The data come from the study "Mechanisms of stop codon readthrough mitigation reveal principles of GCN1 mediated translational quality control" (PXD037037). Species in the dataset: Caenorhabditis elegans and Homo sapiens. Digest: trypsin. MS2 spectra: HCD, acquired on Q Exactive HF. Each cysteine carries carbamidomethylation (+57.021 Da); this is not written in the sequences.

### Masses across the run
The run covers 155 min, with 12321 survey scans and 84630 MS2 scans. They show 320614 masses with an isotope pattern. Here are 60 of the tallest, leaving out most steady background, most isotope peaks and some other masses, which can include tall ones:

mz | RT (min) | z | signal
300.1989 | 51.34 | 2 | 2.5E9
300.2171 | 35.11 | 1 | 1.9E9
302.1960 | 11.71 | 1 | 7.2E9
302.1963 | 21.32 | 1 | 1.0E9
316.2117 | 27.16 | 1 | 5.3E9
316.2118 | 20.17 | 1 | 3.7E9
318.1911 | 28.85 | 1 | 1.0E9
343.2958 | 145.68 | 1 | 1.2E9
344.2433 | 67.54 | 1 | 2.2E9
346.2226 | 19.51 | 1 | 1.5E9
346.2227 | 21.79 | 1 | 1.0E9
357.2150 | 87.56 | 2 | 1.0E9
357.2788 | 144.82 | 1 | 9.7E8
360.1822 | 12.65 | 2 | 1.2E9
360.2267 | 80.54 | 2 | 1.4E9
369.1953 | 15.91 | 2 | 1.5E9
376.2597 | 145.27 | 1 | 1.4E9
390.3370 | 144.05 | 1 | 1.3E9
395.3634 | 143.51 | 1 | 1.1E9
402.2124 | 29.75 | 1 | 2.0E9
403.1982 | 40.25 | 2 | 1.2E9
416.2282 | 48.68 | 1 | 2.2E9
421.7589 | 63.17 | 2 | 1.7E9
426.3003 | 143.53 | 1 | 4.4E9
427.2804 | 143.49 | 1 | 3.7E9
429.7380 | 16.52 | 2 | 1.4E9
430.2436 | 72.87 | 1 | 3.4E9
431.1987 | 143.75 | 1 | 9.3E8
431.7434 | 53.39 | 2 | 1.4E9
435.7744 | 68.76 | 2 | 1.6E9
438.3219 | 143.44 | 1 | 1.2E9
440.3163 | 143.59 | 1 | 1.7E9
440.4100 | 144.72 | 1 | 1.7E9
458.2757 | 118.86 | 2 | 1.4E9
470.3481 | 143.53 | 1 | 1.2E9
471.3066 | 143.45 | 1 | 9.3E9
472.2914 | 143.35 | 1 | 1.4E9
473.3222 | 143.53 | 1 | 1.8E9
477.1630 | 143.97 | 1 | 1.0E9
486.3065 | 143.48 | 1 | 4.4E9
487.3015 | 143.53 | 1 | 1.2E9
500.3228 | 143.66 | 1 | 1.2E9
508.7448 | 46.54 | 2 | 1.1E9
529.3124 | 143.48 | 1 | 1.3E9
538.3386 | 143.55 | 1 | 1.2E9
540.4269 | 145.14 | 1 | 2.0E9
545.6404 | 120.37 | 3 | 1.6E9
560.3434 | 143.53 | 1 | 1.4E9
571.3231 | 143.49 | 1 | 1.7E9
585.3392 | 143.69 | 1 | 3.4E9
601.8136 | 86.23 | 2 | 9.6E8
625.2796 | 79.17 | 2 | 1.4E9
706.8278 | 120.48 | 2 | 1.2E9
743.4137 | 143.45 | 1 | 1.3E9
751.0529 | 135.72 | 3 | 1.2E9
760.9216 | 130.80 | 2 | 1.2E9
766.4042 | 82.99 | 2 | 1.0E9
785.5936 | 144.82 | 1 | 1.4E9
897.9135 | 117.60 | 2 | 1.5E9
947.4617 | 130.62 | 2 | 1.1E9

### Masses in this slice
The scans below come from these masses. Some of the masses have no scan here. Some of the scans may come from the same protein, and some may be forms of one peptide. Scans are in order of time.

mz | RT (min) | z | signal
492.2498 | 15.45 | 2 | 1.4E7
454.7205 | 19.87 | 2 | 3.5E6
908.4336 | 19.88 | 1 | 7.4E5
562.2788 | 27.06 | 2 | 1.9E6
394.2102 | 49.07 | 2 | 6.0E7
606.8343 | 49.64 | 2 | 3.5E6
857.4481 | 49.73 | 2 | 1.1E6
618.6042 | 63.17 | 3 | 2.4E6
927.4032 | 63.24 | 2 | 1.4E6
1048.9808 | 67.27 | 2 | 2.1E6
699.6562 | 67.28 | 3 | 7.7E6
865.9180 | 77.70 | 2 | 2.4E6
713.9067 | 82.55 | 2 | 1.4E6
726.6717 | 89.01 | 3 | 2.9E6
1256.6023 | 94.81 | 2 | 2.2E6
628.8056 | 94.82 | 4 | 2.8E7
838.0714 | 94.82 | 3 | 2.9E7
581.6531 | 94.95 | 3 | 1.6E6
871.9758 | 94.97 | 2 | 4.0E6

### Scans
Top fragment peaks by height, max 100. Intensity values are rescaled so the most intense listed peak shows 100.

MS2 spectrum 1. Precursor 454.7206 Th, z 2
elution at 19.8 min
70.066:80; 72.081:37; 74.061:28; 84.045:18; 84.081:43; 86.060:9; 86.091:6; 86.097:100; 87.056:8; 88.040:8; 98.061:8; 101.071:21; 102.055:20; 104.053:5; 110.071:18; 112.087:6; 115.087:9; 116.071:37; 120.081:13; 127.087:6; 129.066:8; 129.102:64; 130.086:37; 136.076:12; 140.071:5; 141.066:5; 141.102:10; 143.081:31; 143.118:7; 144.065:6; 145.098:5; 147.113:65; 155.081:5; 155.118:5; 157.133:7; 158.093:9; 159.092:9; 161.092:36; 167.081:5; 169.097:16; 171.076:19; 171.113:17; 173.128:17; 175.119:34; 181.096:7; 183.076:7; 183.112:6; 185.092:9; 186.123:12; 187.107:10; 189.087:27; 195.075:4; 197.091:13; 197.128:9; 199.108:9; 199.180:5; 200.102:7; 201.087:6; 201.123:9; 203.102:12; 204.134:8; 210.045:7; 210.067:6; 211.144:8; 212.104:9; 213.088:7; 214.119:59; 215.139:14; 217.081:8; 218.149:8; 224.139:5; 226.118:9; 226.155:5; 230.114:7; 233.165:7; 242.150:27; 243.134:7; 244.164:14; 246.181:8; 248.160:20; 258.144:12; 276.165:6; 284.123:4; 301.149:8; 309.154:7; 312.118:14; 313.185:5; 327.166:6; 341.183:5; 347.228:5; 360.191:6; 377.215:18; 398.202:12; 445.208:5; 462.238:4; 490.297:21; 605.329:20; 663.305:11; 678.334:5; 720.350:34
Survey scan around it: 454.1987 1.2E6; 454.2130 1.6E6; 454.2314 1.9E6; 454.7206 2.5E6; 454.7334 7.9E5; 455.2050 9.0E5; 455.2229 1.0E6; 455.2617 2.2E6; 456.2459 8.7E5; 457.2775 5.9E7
Likeliest peptide: STDDLTTR [0.99]
Source protein: Apical junction molecule ajm-1 (ajm-1, A0A1C3NSL9)
Annotated peaks: 86.10 [immonium L/I]; 161.09 [a2]; 175.12 [y1]; 720.35 [y6]; 74.06 [immonium T]; 189.09 [b2]; 490.30 [y4]; 605.33 [y5]; 171.08 [b2-18]; 377.22 [y3]; 158.09 [y1-17]; 88.04 [immonium D]; 360.19 [y3-17]; 112.09 [immonium R-17]; 276.17 [y2]

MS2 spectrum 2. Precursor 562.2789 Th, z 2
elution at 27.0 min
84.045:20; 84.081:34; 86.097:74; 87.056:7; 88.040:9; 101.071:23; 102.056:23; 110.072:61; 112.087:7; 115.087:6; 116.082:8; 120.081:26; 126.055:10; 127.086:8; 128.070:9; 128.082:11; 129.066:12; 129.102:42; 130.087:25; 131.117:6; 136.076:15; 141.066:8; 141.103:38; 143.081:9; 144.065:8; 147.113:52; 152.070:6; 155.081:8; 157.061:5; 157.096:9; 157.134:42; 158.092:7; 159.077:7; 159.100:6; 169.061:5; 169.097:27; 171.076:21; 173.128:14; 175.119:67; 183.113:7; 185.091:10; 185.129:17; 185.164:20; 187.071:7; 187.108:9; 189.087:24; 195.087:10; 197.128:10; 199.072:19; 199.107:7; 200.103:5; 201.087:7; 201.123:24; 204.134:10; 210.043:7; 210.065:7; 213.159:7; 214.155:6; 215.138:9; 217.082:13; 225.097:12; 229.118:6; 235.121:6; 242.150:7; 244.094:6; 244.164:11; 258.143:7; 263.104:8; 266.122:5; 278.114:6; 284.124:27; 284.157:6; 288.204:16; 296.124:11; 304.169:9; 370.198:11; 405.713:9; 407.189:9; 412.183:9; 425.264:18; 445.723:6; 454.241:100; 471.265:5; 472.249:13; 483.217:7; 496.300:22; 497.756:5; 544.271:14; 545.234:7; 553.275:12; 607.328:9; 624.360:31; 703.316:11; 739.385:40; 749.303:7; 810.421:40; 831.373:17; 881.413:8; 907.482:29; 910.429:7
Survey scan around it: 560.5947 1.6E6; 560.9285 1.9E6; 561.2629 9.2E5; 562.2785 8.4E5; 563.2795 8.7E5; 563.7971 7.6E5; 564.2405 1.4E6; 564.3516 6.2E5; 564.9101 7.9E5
Likeliest peptide: ESPADQAHIR [0.99]
Source protein: Apical junction molecule ajm-1 (ajm-1, A0A1C3NSL9)
Annotated peaks: 454.24 [y8(2+)]; 86.10 [immonium L/I]; 175.12 [y1]; 110.07 [immonium H]; 810.42 [y7]; 739.39 [y6]; 141.10 [int. PA-28]; 624.36 [y5]; 907.48 [y8]; 284.12 [int. PAD]; 169.10 [int. PA]; 189.09 [a2]; 102.06 [a1]; 101.07 [immonium Q]; 496.30 [y4]; 84.05 [immonium E-18]; 199.07 [b2-18]; 425.26 [y3]; 288.20 [y2]; 217.08 [b2]; 553.28 [p-18(2+)]; 296.12 [b3-18]; 370.20 [y6(2+)]; 185.09 [int. SP]; 88.04 [immonium D]; 405.71 [y7(2+)]; 157.10 [int. SP-28]; 607.33 [y5-17]; 412.18 [int. PADQ]; 304.17 [y5-17(2+)]; 112.09 [immonium R-17]; 158.09 [y1-17]; 187.07 [int. AD]; 483.22 [int. PADQA]; 159.08 [int. AD-28]; 445.72 [y8-17(2+)]; 244.09 [int. DQ]; 200.10 [int. QA]; 497.76 [y9(2+)]

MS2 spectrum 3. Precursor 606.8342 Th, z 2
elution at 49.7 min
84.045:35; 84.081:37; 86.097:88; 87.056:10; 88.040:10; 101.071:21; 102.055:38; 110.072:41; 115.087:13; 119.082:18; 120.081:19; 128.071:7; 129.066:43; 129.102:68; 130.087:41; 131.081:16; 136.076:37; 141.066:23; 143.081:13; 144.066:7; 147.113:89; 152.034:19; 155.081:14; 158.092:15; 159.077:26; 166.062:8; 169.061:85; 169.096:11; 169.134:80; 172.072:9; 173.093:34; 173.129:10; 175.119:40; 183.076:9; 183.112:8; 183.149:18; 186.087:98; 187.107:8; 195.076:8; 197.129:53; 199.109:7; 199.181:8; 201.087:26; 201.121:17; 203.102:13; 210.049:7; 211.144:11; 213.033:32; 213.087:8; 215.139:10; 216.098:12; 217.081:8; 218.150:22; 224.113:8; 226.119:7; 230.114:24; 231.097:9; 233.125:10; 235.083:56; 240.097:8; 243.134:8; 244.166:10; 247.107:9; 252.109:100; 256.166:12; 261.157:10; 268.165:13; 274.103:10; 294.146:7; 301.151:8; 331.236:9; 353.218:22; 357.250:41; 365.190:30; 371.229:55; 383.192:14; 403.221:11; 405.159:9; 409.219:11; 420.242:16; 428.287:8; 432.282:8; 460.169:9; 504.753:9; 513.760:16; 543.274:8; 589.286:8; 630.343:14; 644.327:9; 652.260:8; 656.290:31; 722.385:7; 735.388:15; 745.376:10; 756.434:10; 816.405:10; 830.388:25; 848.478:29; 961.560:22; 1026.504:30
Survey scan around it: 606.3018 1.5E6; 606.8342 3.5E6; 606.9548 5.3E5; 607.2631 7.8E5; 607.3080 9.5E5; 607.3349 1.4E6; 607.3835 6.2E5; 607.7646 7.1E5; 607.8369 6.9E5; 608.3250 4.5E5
Likeliest peptide: NHLLSSETLAK [0.99]
Source protein: Apical junction molecule ajm-1 (ajm-1, A0A1C3NSL9)
Annotated peaks: 252.11 [b2]; 147.11 [y1]; 86.10 [immonium L/I]; 129.10 [y1-18]; 235.08 [b2-17]; 130.09 [y1-17]; 110.07 [immonium H]; 102.06 [immonium E]; 84.08 [immonium K-17]; 84.05 [immonium E-18]; 365.19 [b3]; 848.48 [y8]; 218.15 [y2]; 961.56 [y9]; 201.12 [y2-17]; 735.39 [y7]; 630.34 [y6-18]; 87.06 [a1]; 405.16 [int. SSET]; 331.24 [y3]; 432.28 [y4]; 224.11 [a2]

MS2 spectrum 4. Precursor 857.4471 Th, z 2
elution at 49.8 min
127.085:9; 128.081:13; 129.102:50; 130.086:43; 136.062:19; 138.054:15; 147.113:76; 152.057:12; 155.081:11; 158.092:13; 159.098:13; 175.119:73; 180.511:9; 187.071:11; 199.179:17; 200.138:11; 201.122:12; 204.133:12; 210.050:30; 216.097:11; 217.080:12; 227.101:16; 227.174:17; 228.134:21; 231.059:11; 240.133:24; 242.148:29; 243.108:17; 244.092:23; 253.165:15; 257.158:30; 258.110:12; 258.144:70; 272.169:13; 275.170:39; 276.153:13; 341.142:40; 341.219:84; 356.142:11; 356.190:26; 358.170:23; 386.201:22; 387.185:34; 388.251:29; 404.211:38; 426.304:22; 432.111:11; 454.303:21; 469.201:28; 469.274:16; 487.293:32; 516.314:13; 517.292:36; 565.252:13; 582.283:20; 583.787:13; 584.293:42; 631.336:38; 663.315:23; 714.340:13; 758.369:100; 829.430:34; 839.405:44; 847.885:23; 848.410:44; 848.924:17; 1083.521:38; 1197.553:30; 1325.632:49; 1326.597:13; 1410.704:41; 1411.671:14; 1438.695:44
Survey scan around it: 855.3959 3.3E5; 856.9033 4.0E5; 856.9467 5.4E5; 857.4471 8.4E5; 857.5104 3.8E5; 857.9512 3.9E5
Likeliest peptide: IREETEVPENQLQK picked at isotope +1 [0.90]
Source protein: Apical junction molecule ajm-1 (ajm-1, A0A1C3NSL9)
Annotated peaks: 758.37 [b6]; 147.11 [y1]; 258.14 [y2-17]; 129.10 [y1-18]; 1325.63 [b11]; 839.41 [b7-18]; 848.41 [p-17(2+)]; 1438.70 [b12]; 130.09 [y1-17]; 584.29 [y10-18(2+)]; 1410.70 [a12]; 341.14 [int. PEN]; 275.17 [y2]; 1083.52 [b9]; 1197.55 [b10]; 257.16 [y2-18]; 388.25 [y3]; 469.20 [int. PENQ]; 356.19 [int. NQL]; 663.32 [b11(2+)]; 582.28 [int. PENQL]; 253.17 [b2-17]; 516.31 [y4]

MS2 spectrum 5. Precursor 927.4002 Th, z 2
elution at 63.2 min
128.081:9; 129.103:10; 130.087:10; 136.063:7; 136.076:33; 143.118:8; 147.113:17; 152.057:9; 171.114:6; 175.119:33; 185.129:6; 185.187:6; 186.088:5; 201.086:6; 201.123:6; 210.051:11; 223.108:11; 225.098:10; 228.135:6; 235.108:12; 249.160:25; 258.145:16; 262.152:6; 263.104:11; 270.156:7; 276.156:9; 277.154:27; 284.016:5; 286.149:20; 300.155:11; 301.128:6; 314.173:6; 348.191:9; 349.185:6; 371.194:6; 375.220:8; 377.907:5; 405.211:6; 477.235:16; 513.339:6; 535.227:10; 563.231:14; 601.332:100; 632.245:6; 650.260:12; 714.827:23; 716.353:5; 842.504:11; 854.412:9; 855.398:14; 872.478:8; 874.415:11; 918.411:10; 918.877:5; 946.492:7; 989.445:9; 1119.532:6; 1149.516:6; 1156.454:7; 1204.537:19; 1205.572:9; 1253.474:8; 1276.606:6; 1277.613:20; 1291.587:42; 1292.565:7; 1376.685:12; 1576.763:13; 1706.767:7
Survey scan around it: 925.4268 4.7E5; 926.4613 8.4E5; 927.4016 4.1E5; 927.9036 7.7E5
Likeliest peptide: DFYHSSQDSADPVTER [0.99]
Source protein: Apical junction molecule ajm-1 (ajm-1, A0A1C3NSL9)
Annotated peaks: 601.33 [y5]; 1291.59 [y12]; 175.12 [y1]; 136.08 [immonium Y]; 714.83 [y13(2+)]; 286.15 [y2-18]; 1204.54 [y11]; 563.23 [b4]; 235.11 [a2]; 650.26 [b5]; 874.42 [y8]; 263.10 [b2]; 918.41 [p-18(2+)]; 225.10 [int. HS]; 989.45 [y9]; 1253.47 [b11]; 301.13 [int. YH]; 405.21 [y3]; 201.12 [int. VT]; 632.25 [b5-18]; 918.88 [p-17(2+)]; 716.35 [y6]
Likely interfering peptide: YLAEVASGDDRNSVVEK [z=2] - 147.11 [y1]; 276.16 [y2]; 277.15 [b2]; 348.19 [b3]; 477.24 [b4]; 946.49 [y8]; 1205.57 [y11]; 1576.76 [b15]

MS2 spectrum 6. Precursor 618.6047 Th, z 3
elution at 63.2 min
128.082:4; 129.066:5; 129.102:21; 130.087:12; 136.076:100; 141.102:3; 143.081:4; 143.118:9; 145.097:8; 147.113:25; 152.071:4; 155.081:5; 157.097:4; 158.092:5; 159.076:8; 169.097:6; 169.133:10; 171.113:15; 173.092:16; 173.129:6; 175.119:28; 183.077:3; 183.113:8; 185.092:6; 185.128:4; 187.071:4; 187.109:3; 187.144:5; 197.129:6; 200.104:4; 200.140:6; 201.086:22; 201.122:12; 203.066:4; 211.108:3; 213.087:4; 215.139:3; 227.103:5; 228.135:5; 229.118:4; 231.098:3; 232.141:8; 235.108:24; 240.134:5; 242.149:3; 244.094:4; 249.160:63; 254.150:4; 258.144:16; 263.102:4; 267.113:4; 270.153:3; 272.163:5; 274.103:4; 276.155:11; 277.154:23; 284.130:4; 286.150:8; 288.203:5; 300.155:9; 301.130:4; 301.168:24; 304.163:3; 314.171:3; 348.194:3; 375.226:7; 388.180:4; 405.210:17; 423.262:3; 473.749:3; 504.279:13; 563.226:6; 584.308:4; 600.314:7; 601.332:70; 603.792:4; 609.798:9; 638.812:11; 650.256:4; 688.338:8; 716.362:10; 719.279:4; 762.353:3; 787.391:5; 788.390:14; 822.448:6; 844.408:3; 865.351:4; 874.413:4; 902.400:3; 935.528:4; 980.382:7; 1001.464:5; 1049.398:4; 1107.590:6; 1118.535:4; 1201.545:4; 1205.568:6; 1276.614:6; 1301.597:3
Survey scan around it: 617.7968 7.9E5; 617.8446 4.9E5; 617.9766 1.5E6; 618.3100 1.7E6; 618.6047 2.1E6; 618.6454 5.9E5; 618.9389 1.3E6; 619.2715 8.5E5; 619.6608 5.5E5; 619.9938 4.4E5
The same neutral mass as scan 5, at another charge and at about the same time. Recurring here: that scan's b2, b4, b5, y1, y3, y5, y6 and y8.
Likeliest peptide: DFYHSSQDSADPVTER [0.99]
Source protein: Apical junction molecule ajm-1 (ajm-1, A0A1C3NSL9)
Annotated peaks: 136.08 [immonium Y]; 601.33 [y5]; 175.12 [y1]; 235.11 [a2]; 301.17 [y5(2+)]; 405.21 [y3]; 504.28 [y4]; 716.36 [y6]; 286.15 [y2-18]; 980.38 [b8]; 563.23 [b4]; 158.09 [y1-17]; 787.39 [y7]; 719.28 [b6-18]; 865.35 [b7]; 263.10 [b2]; 274.10 [int. DSA]; 388.18 [y3-17]; 650.26 [b5]; 874.41 [y8]; 1049.40 [b9-18]; 584.31 [y5-17]; 304.16 [y2]

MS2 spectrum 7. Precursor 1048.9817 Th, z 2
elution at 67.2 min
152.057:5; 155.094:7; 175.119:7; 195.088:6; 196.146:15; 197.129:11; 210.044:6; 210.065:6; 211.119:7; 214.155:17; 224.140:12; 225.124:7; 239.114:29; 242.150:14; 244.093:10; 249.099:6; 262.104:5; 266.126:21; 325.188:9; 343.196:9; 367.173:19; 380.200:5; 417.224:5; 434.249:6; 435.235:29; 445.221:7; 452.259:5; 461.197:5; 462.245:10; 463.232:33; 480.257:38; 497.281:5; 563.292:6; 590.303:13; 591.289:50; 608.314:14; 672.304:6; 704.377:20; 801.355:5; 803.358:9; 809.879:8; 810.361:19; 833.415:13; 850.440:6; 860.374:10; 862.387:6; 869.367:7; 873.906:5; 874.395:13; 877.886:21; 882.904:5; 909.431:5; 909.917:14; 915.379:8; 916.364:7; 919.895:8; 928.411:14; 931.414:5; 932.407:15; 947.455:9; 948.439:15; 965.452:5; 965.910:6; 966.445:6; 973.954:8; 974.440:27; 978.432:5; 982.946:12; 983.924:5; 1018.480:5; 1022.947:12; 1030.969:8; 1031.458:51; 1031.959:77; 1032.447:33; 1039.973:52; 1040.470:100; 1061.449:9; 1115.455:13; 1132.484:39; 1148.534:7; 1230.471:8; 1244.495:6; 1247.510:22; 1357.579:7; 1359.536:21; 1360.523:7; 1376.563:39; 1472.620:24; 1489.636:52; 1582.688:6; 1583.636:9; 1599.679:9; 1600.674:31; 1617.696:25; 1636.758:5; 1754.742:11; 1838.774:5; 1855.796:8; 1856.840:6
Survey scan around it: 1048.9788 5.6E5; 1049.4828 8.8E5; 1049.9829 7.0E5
Likeliest peptide: QLTHQLEDAEERADQAEN [0.99]
Source protein: Myosin-4 (unc-54, P02566)
Annotated peaks: 1040.47 [p-17(2+)]; 1039.97 [p-18(2+)]; 1489.64 [y13]; 591.29 [b5-17]; 1376.56 [y12]; 1132.48 [y10]; 480.26 [b4]; 463.23 [b4-17]; 1600.67 [y14-17]; 239.11 [int. TH]; 974.44 [b17-17(2+)]; 1617.70 [y14]; 1472.62 [y13-17]; 1247.51 [y11]; 266.13 [int. HQ]; 1359.54 [y12-17]; 877.89 [y15(2+)]; 704.38 [b6-17]; 367.17 [int. THQ]; 810.36 [b14-17(2+)]; 214.16 [a2]; 932.41 [y8]; 948.44 [b8-17]; 928.41 [y16(2+)]; 608.31 [b5]; 242.15 [b2]; 909.92 [b16-17(2+)]; 874.40 [b15-17(2+)]; 590.30 [b5-18]; 833.42 [b7-17]; 1115.46 [y10-17]; 224.14 [b2-18]; 982.95 [b17(2+)]; 1754.74 [y15]; 462.25 [b4-18]; 244.09 [y2-18]; 1599.68 [y14-18]; 947.46 [b8-18]; 1061.45 [y9]; 325.19 [b3-18]; 803.36 [y7]; 343.20 [b3]; 919.90 [y16-17(2+)]; 973.95 [b17-18(2+)]; 915.38 [y8-17]; 1855.80 [y16]; 1230.47 [y11-17]; 809.88 [b14-18(2+)]; 225.12 [b2-17]; 1148.53 [b10-17]; 869.37 [y15-17(2+)]; 211.12 [int. TH-28]; 850.44 [b7]; 1838.77 [y16-17]; 461.20 [y4]; 452.26 [a4]; 1636.76 [b14]; 873.91 [b15-18(2+)]; 262.10 [y2]; 882.90 [b15(2+)]; 909.43 [b16-18(2+)]; 1018.48 [b9-18]; 965.45 [b8]

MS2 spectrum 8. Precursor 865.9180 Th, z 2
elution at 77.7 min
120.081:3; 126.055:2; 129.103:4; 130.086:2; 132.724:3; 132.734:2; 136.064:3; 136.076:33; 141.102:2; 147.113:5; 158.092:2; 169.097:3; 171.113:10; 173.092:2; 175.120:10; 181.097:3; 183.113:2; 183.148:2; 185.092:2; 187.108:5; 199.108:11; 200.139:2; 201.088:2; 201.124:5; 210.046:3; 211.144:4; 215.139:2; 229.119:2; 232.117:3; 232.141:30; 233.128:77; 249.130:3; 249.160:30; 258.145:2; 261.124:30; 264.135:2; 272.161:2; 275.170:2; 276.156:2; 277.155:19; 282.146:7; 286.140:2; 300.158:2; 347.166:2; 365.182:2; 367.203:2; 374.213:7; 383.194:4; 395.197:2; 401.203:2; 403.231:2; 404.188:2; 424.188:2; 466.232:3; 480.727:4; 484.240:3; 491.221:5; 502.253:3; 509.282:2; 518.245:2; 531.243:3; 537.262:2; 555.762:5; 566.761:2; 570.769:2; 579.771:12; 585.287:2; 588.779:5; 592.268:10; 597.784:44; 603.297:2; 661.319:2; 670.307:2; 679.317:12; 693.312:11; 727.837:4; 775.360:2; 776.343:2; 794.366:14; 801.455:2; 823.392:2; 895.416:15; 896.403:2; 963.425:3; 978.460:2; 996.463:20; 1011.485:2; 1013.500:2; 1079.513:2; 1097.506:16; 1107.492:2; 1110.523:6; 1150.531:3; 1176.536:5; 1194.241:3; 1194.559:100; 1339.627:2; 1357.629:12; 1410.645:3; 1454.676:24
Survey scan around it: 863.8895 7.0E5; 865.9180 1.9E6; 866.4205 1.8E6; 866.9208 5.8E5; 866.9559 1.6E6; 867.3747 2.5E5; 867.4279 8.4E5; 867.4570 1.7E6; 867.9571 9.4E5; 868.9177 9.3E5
Likeliest peptide: YLPYPTTTTTTSGDGR [0.99]
Source protein: Apical junction molecule ajm-1 (ajm-1, A0A1C3NSL9)
Annotated peaks: 1194.56 [y12]; 233.13 [int. PY-28]; 597.78 [y12(2+)]; 136.08 [immonium Y]; 232.14 [y2]; 249.16 [a2]; 261.12 [int. PY]; 1454.68 [y14]; 996.46 [y10]; 277.16 [b2]; 1097.51 [y11]; 895.42 [y9]; 794.37 [y8]; 679.32 [y13(2+)]; 1357.63 [y13]; 199.11 [int. PT]; 693.31 [y7]; 175.12 [y1]; 592.27 [y6]; 171.11 [int. PT-28]; 374.21 [b3]; 282.15 [int. PTT-18]; 1176.54 [y12-18]; 588.78 [y12-18(2+)]; 491.22 [y5]; 727.84 [y14(2+)]; 211.14 [int. LP]; 181.10 [int. PT-18]; 502.25 [int. PTTTT]; 404.19 [y4]; 158.09 [y1-17]; 300.16 [int. PTT]; 661.32 [int. PYPTTT]; 347.17 [y3]; 603.30 [int. PTTTTT]; 401.20 [int. PTTT]; 1339.63 [y13-18]; 183.15 [int. LP-28]; 670.31 [y13-18(2+)]; 1079.51 [y11-18]; 978.46 [y10-18]; 537.26 [b4]; 776.34 [y8-18]

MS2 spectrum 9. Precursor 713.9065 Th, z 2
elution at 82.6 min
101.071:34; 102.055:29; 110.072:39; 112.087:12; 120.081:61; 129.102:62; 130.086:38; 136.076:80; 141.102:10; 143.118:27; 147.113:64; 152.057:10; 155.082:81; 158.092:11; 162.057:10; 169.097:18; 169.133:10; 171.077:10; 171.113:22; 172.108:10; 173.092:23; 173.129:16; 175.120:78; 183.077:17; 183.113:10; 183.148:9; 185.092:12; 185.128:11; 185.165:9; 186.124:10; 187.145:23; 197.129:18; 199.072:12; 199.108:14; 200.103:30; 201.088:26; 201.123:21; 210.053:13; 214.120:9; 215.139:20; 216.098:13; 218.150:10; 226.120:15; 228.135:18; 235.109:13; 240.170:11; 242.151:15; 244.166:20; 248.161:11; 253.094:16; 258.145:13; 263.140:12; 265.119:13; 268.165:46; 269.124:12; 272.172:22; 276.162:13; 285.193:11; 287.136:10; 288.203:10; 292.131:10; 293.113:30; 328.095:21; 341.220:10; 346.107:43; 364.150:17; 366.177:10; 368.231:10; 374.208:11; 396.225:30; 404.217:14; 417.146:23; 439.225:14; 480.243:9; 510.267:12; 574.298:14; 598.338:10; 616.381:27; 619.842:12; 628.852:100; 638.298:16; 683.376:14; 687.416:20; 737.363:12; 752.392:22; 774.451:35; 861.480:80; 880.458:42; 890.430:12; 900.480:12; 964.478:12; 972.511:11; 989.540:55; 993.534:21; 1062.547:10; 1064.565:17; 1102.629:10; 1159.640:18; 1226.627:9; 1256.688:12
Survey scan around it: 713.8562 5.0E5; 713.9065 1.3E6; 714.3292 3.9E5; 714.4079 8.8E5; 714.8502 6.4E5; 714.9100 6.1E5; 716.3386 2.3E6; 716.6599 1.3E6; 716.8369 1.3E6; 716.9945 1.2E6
Likeliest peptide: VAPGLQSSASAAVIR [0.99]
Source protein: Myosin-4 (unc-54, P02566)
Annotated peaks: 628.85 [y13(2+)]; 861.48 [y9]; 175.12 [y1]; 989.54 [y10]; 268.17 [b3]; 880.46 [b10-18]; 774.45 [y8]; 101.07 [immonium Q]; 396.23 [int. PGLQ]; 616.38 [y6]; 143.12 [a2]; 171.11 [b2]; 687.42 [y7]; 1159.64 [y12]; 242.15 [int. AAV]; 226.12 [int. APG]; 619.84 [y13-18(2+)]; 112.09 [immonium R-17]; 1256.69 [y13]; 240.17 [a3]; 972.51 [y10-17]; 158.09 [y1-17]; 288.20 [y2]; 1102.63 [y11]

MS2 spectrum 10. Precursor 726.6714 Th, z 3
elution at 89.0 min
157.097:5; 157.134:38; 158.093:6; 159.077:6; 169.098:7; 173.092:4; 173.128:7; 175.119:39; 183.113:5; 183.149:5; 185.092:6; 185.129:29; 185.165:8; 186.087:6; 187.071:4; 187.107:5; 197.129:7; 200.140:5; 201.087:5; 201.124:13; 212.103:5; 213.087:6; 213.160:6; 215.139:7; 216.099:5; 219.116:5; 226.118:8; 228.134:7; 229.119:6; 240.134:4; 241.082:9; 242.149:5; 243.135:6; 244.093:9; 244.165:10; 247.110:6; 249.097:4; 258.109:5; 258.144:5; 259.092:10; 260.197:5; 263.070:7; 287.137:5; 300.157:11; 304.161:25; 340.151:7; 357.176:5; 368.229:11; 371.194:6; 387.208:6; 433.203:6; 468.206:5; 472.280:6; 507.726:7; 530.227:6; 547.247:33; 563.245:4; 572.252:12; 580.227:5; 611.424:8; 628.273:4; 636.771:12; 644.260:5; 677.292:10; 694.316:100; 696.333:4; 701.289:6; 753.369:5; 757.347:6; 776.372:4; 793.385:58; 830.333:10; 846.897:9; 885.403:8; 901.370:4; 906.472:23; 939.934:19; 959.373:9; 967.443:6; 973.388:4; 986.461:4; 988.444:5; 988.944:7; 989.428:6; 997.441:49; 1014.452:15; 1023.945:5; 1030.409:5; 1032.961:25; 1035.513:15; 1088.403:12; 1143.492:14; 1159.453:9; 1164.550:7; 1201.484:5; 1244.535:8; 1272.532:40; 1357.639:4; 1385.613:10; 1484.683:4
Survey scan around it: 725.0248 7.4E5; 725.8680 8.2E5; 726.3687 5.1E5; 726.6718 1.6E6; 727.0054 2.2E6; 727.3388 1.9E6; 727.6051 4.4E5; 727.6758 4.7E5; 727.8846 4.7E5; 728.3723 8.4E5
Likeliest peptide: LADADRDQEEELVFNEER [0.99]
Source protein: Apical junction molecule ajm-1 (ajm-1, A0A1C3NSL9)
Annotated peaks: 694.32 [y5]; 793.39 [y6]; 997.44 [y16(2+)]; 1272.53 [b11]; 175.12 [y1]; 157.13 [a2]; 547.25 [y4]; 185.13 [b2]; 1032.96 [y17(2+)]; 304.16 [y2]; 906.47 [y7]; 939.93 [y15(2+)]; 1014.45 [b9]; 1035.51 [y8]; 1143.49 [b10]; 572.25 [b10(2+)]; 636.77 [b11(2+)]; 300.16 [b3]; 1385.61 [b12]; 259.09 [int. EE]; 677.29 [y5-17]; 244.09 [int. DQ]; 241.08 [int. EE-18]; 846.90 [y13(2+)]; 185.17 [int. LV-28]; 885.40 [b8]; 1244.54 [a11]; 507.73 [b9(2+)]; 1164.55 [y9]; 215.14 [int. EL-28]; 988.94 [y16-18(2+) isotope]; 433.20 [y3]; 213.16 [int. LV]; 158.09 [y1-17]; 159.08 [int. AD-28]; 530.23 [y4-17]; 371.19 [b4]; 757.35 [b7]; 243.14 [int. EL]; 1023.95 [y17-18(2+)]; 216.10 [int. DQ-28]; 258.11 [int. QE]; 287.14 [y2-17]; 988.44 [y16-18(2+)]; 468.21 [b5-18]; 187.07 [int. AD]; 1484.68 [b13]; 563.25 [b10-18(2+)]; 986.46 [a9]

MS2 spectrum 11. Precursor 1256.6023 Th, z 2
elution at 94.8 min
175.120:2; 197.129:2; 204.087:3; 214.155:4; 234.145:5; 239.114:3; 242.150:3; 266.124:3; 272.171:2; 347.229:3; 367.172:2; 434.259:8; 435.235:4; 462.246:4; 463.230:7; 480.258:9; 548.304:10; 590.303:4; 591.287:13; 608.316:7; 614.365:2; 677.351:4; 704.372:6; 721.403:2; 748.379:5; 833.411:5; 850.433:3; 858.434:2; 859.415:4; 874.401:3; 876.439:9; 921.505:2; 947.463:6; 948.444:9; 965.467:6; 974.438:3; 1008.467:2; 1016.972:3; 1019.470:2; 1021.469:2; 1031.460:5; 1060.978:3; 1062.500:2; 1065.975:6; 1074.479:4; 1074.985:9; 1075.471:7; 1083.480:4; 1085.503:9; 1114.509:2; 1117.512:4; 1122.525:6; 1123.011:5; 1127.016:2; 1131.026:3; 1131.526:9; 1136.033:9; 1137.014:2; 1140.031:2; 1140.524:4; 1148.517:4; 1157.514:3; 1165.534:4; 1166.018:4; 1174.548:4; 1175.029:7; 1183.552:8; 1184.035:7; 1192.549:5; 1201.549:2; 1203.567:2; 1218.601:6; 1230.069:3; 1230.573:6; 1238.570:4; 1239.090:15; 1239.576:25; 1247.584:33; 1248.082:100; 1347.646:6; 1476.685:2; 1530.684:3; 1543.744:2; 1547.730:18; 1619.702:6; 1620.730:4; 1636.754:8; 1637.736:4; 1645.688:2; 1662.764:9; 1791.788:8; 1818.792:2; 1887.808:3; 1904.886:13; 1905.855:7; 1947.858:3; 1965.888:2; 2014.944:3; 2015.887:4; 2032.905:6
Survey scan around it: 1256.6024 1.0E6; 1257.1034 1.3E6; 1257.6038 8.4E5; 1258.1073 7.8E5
Relative to scan 7, the neutral mass is about 415.24 Da heavier. Recurring here: that scan's b2, b4, b5, b7, b8 and b14. Moved by the same mass: scan 7's y2 to 677.35 (y6 here), y4 to 876.44 (y8 here), y7 to 1218.60 (y11 here), y8 to 1347.65 (y12 here), y9 to 1476.69 (y13 here).
Likeliest peptide: QLTHQLEDAEERADQAENSLSK [0.99]
Source protein: Myosin-4 (unc-54, P02566)
Annotated peaks: 1248.08 [p-17(2+)]; 1247.58 [p-18(2+)]; 1547.73 [y14]; 1904.89 [y17]; 591.29 [b5-17]; 548.30 [y5]; 876.44 [y8]; 1136.03 [y20(2+)]; 948.44 [b8-17]; 480.26 [b4]; 1085.50 [y19(2+)]; 1074.99 [b19-17(2+)]; 1662.76 [y15]; 1131.53 [b20-17(2+)]; 1636.75 [b14]; 1791.79 [y16]; 434.26 [y4]; 1183.55 [b21(2+)]; 1184.04 [y21-17(2+)]; 463.23 [b4-17]; 608.32 [b5]; 1175.03 [b21-17(2+)]; 1218.60 [y11]; 1619.70 [b14-17]; 1347.65 [y12]; 2032.91 [y18]; 704.37 [b6-17]; 965.47 [b8]; 947.46 [b8-18]; 234.15 [y2]; 1031.46 [b18-17(2+)]; 833.41 [b7-17]; 1192.55 [y21(2+)]; 748.38 [y7]; 2015.89 [y18-17]; 590.30 [b5-18]; 1083.48 [b19(2+)]; 1074.48 [b19-18(2+)]; 859.42 [y8-17]; 677.35 [y6]; 462.25 [b4-18]; 1174.55 [b21-18(2+)]; 1140.52 [b20(2+) isotope]; 1148.52 [b10-17]; 1165.53 [b10]; 214.16 [a2]; 1016.97 [y18(2+)]; 266.12 [int. HQ]; 239.11 [int. TH]; 974.44 [y9-17]; 242.15 [b2]; 1947.86 [b17-17]; 1131.03 [b20-18(2+)]; 850.43 [b7]; 347.23 [y3]; 874.40 [b15-17(2+)]; 2014.94 [y18-18]; 1530.68 [y14-17]; 858.43 [y8-18]; 721.40 [b6]; 1008.47 [y18-17(2+)]; 1818.79 [b16-17]; 1476.69 [y13]; 1140.03 [b20(2+)]; 1019.47 [b9-17]; 367.17 [int. THQ]; 1127.02 [y20-18(2+)]; 1062.50 [y10]

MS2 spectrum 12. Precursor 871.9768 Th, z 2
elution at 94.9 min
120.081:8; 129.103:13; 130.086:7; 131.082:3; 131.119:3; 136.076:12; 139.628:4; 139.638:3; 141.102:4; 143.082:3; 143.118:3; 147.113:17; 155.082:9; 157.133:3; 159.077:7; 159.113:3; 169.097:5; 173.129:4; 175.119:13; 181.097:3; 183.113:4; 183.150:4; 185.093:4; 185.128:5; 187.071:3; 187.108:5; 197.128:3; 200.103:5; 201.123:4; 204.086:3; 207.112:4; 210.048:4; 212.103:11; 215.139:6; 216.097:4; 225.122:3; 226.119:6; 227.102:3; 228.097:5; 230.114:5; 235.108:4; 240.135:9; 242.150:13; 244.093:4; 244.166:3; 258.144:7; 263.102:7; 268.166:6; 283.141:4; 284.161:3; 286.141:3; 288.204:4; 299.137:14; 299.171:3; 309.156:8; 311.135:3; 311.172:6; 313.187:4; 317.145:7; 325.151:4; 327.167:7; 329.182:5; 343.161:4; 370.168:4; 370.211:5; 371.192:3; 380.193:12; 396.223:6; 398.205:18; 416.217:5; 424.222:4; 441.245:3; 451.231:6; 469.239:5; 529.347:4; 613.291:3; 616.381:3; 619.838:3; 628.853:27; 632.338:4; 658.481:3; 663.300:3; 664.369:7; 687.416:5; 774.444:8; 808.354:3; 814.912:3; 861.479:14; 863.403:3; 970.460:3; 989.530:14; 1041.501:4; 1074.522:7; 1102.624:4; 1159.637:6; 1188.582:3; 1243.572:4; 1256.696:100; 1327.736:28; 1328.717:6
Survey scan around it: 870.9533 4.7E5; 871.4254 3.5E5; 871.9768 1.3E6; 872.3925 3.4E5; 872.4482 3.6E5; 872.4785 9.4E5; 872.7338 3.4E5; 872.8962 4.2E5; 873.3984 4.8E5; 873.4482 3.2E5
Against scan 9, the neutral mass is about 316.14 Da heavier. The peaks in common include scan 9's y7, y8, y9, y10, y11, y12, y13 and y13(2+).
Likeliest peptide: ASASVAPGLQSSASAAVIR [0.99]
Source protein: Myosin-4 (unc-54, P02566)
Annotated peaks: 1256.70 [y13]; 1327.74 [y14]; 628.85 [y13(2+)]; 398.21 [b5-18]; 299.14 [b4-18]; 861.48 [y9]; 989.53 [y10]; 175.12 [y1]; 242.15 [int. LQ]; 212.10 [b3-18]; 240.14 [int. ASV-18]; 155.08 [int. PG]; 774.44 [y8]; 258.14 [int. ASV]; 664.37 [y14(2+)]; 317.15 [b4]; 159.08 [b2]; 311.17 [int. LQS-18]; 268.17 [int. VAP]; 226.12 [int. APG]; 396.22 [int. PGLQ]; 1159.64 [y12]; 469.24 [b6-18]; 230.11 [b3]; 187.11 [int. SV]; 169.10 [int. AP]; 416.22 [b5]; 329.18 [int. LQS]; 687.42 [y7]; 216.10 [int. QS]; 1102.62 [y11]; 529.35 [y5]; 288.20 [y2]; 141.10 [int. AP-28]; 143.08 [int. AA]; 616.38 [y6]; 299.17 [int. GLQ]; 131.08 [a2]; 159.11 [int. SV-28]

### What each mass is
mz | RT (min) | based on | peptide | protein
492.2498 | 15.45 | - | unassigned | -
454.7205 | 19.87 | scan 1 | STDDLTTR | ajm-1
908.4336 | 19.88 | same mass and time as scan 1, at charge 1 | STDDLTTR | ajm-1
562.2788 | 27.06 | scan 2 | ESPADQAHIR | ajm-1
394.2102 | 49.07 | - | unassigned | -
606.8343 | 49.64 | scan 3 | NHLLSSETLAK | ajm-1
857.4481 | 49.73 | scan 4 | IREETEVPENQLQK picked at isotope +1 | ajm-1
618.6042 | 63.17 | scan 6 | DFYHSSQDSADPVTER | ajm-1
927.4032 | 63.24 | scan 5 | DFYHSSQDSADPVTER | ajm-1
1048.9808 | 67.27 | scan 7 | QLTHQLEDAEERADQAEN | unc-54
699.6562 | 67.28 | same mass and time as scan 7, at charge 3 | QLTHQLEDAEERADQAEN | unc-54
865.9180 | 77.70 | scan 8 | YLPYPTTTTTTSGDGR | ajm-1
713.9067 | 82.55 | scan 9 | VAPGLQSSASAAVIR | unc-54
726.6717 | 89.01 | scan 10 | LADADRDQEEELVFNEER | ajm-1
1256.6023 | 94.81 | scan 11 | QLTHQLEDAEERADQAENSLSK | unc-54
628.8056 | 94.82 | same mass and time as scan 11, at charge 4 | QLTHQLEDAEERADQAENSLSK | unc-54
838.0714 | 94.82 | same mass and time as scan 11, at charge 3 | QLTHQLEDAEERADQAENSLSK | unc-54
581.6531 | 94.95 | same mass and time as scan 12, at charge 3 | ASASVAPGLQSSASAAVIR | unc-54
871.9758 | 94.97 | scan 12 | ASASVAPGLQSSASAAVIR | unc-54

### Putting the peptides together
- Scans 1, 2, 3, 4, 5, 6, 8 and 10: 7 peptides of Apical junction molecule ajm-1 (ajm-1, A0A1C3NSL9). These scans cover residues 97-114, 396-411, 926-936, 1020-1035, 1039-1046, 1148-1157 and 1169-1182 of its 1644 residues.
- Scans 7, 9, 11 and 12: 4 peptides of Myosin-4 (unc-54, P02566). These scans cover residues 1907-1928 and 1935-1953 of its 1963 residues.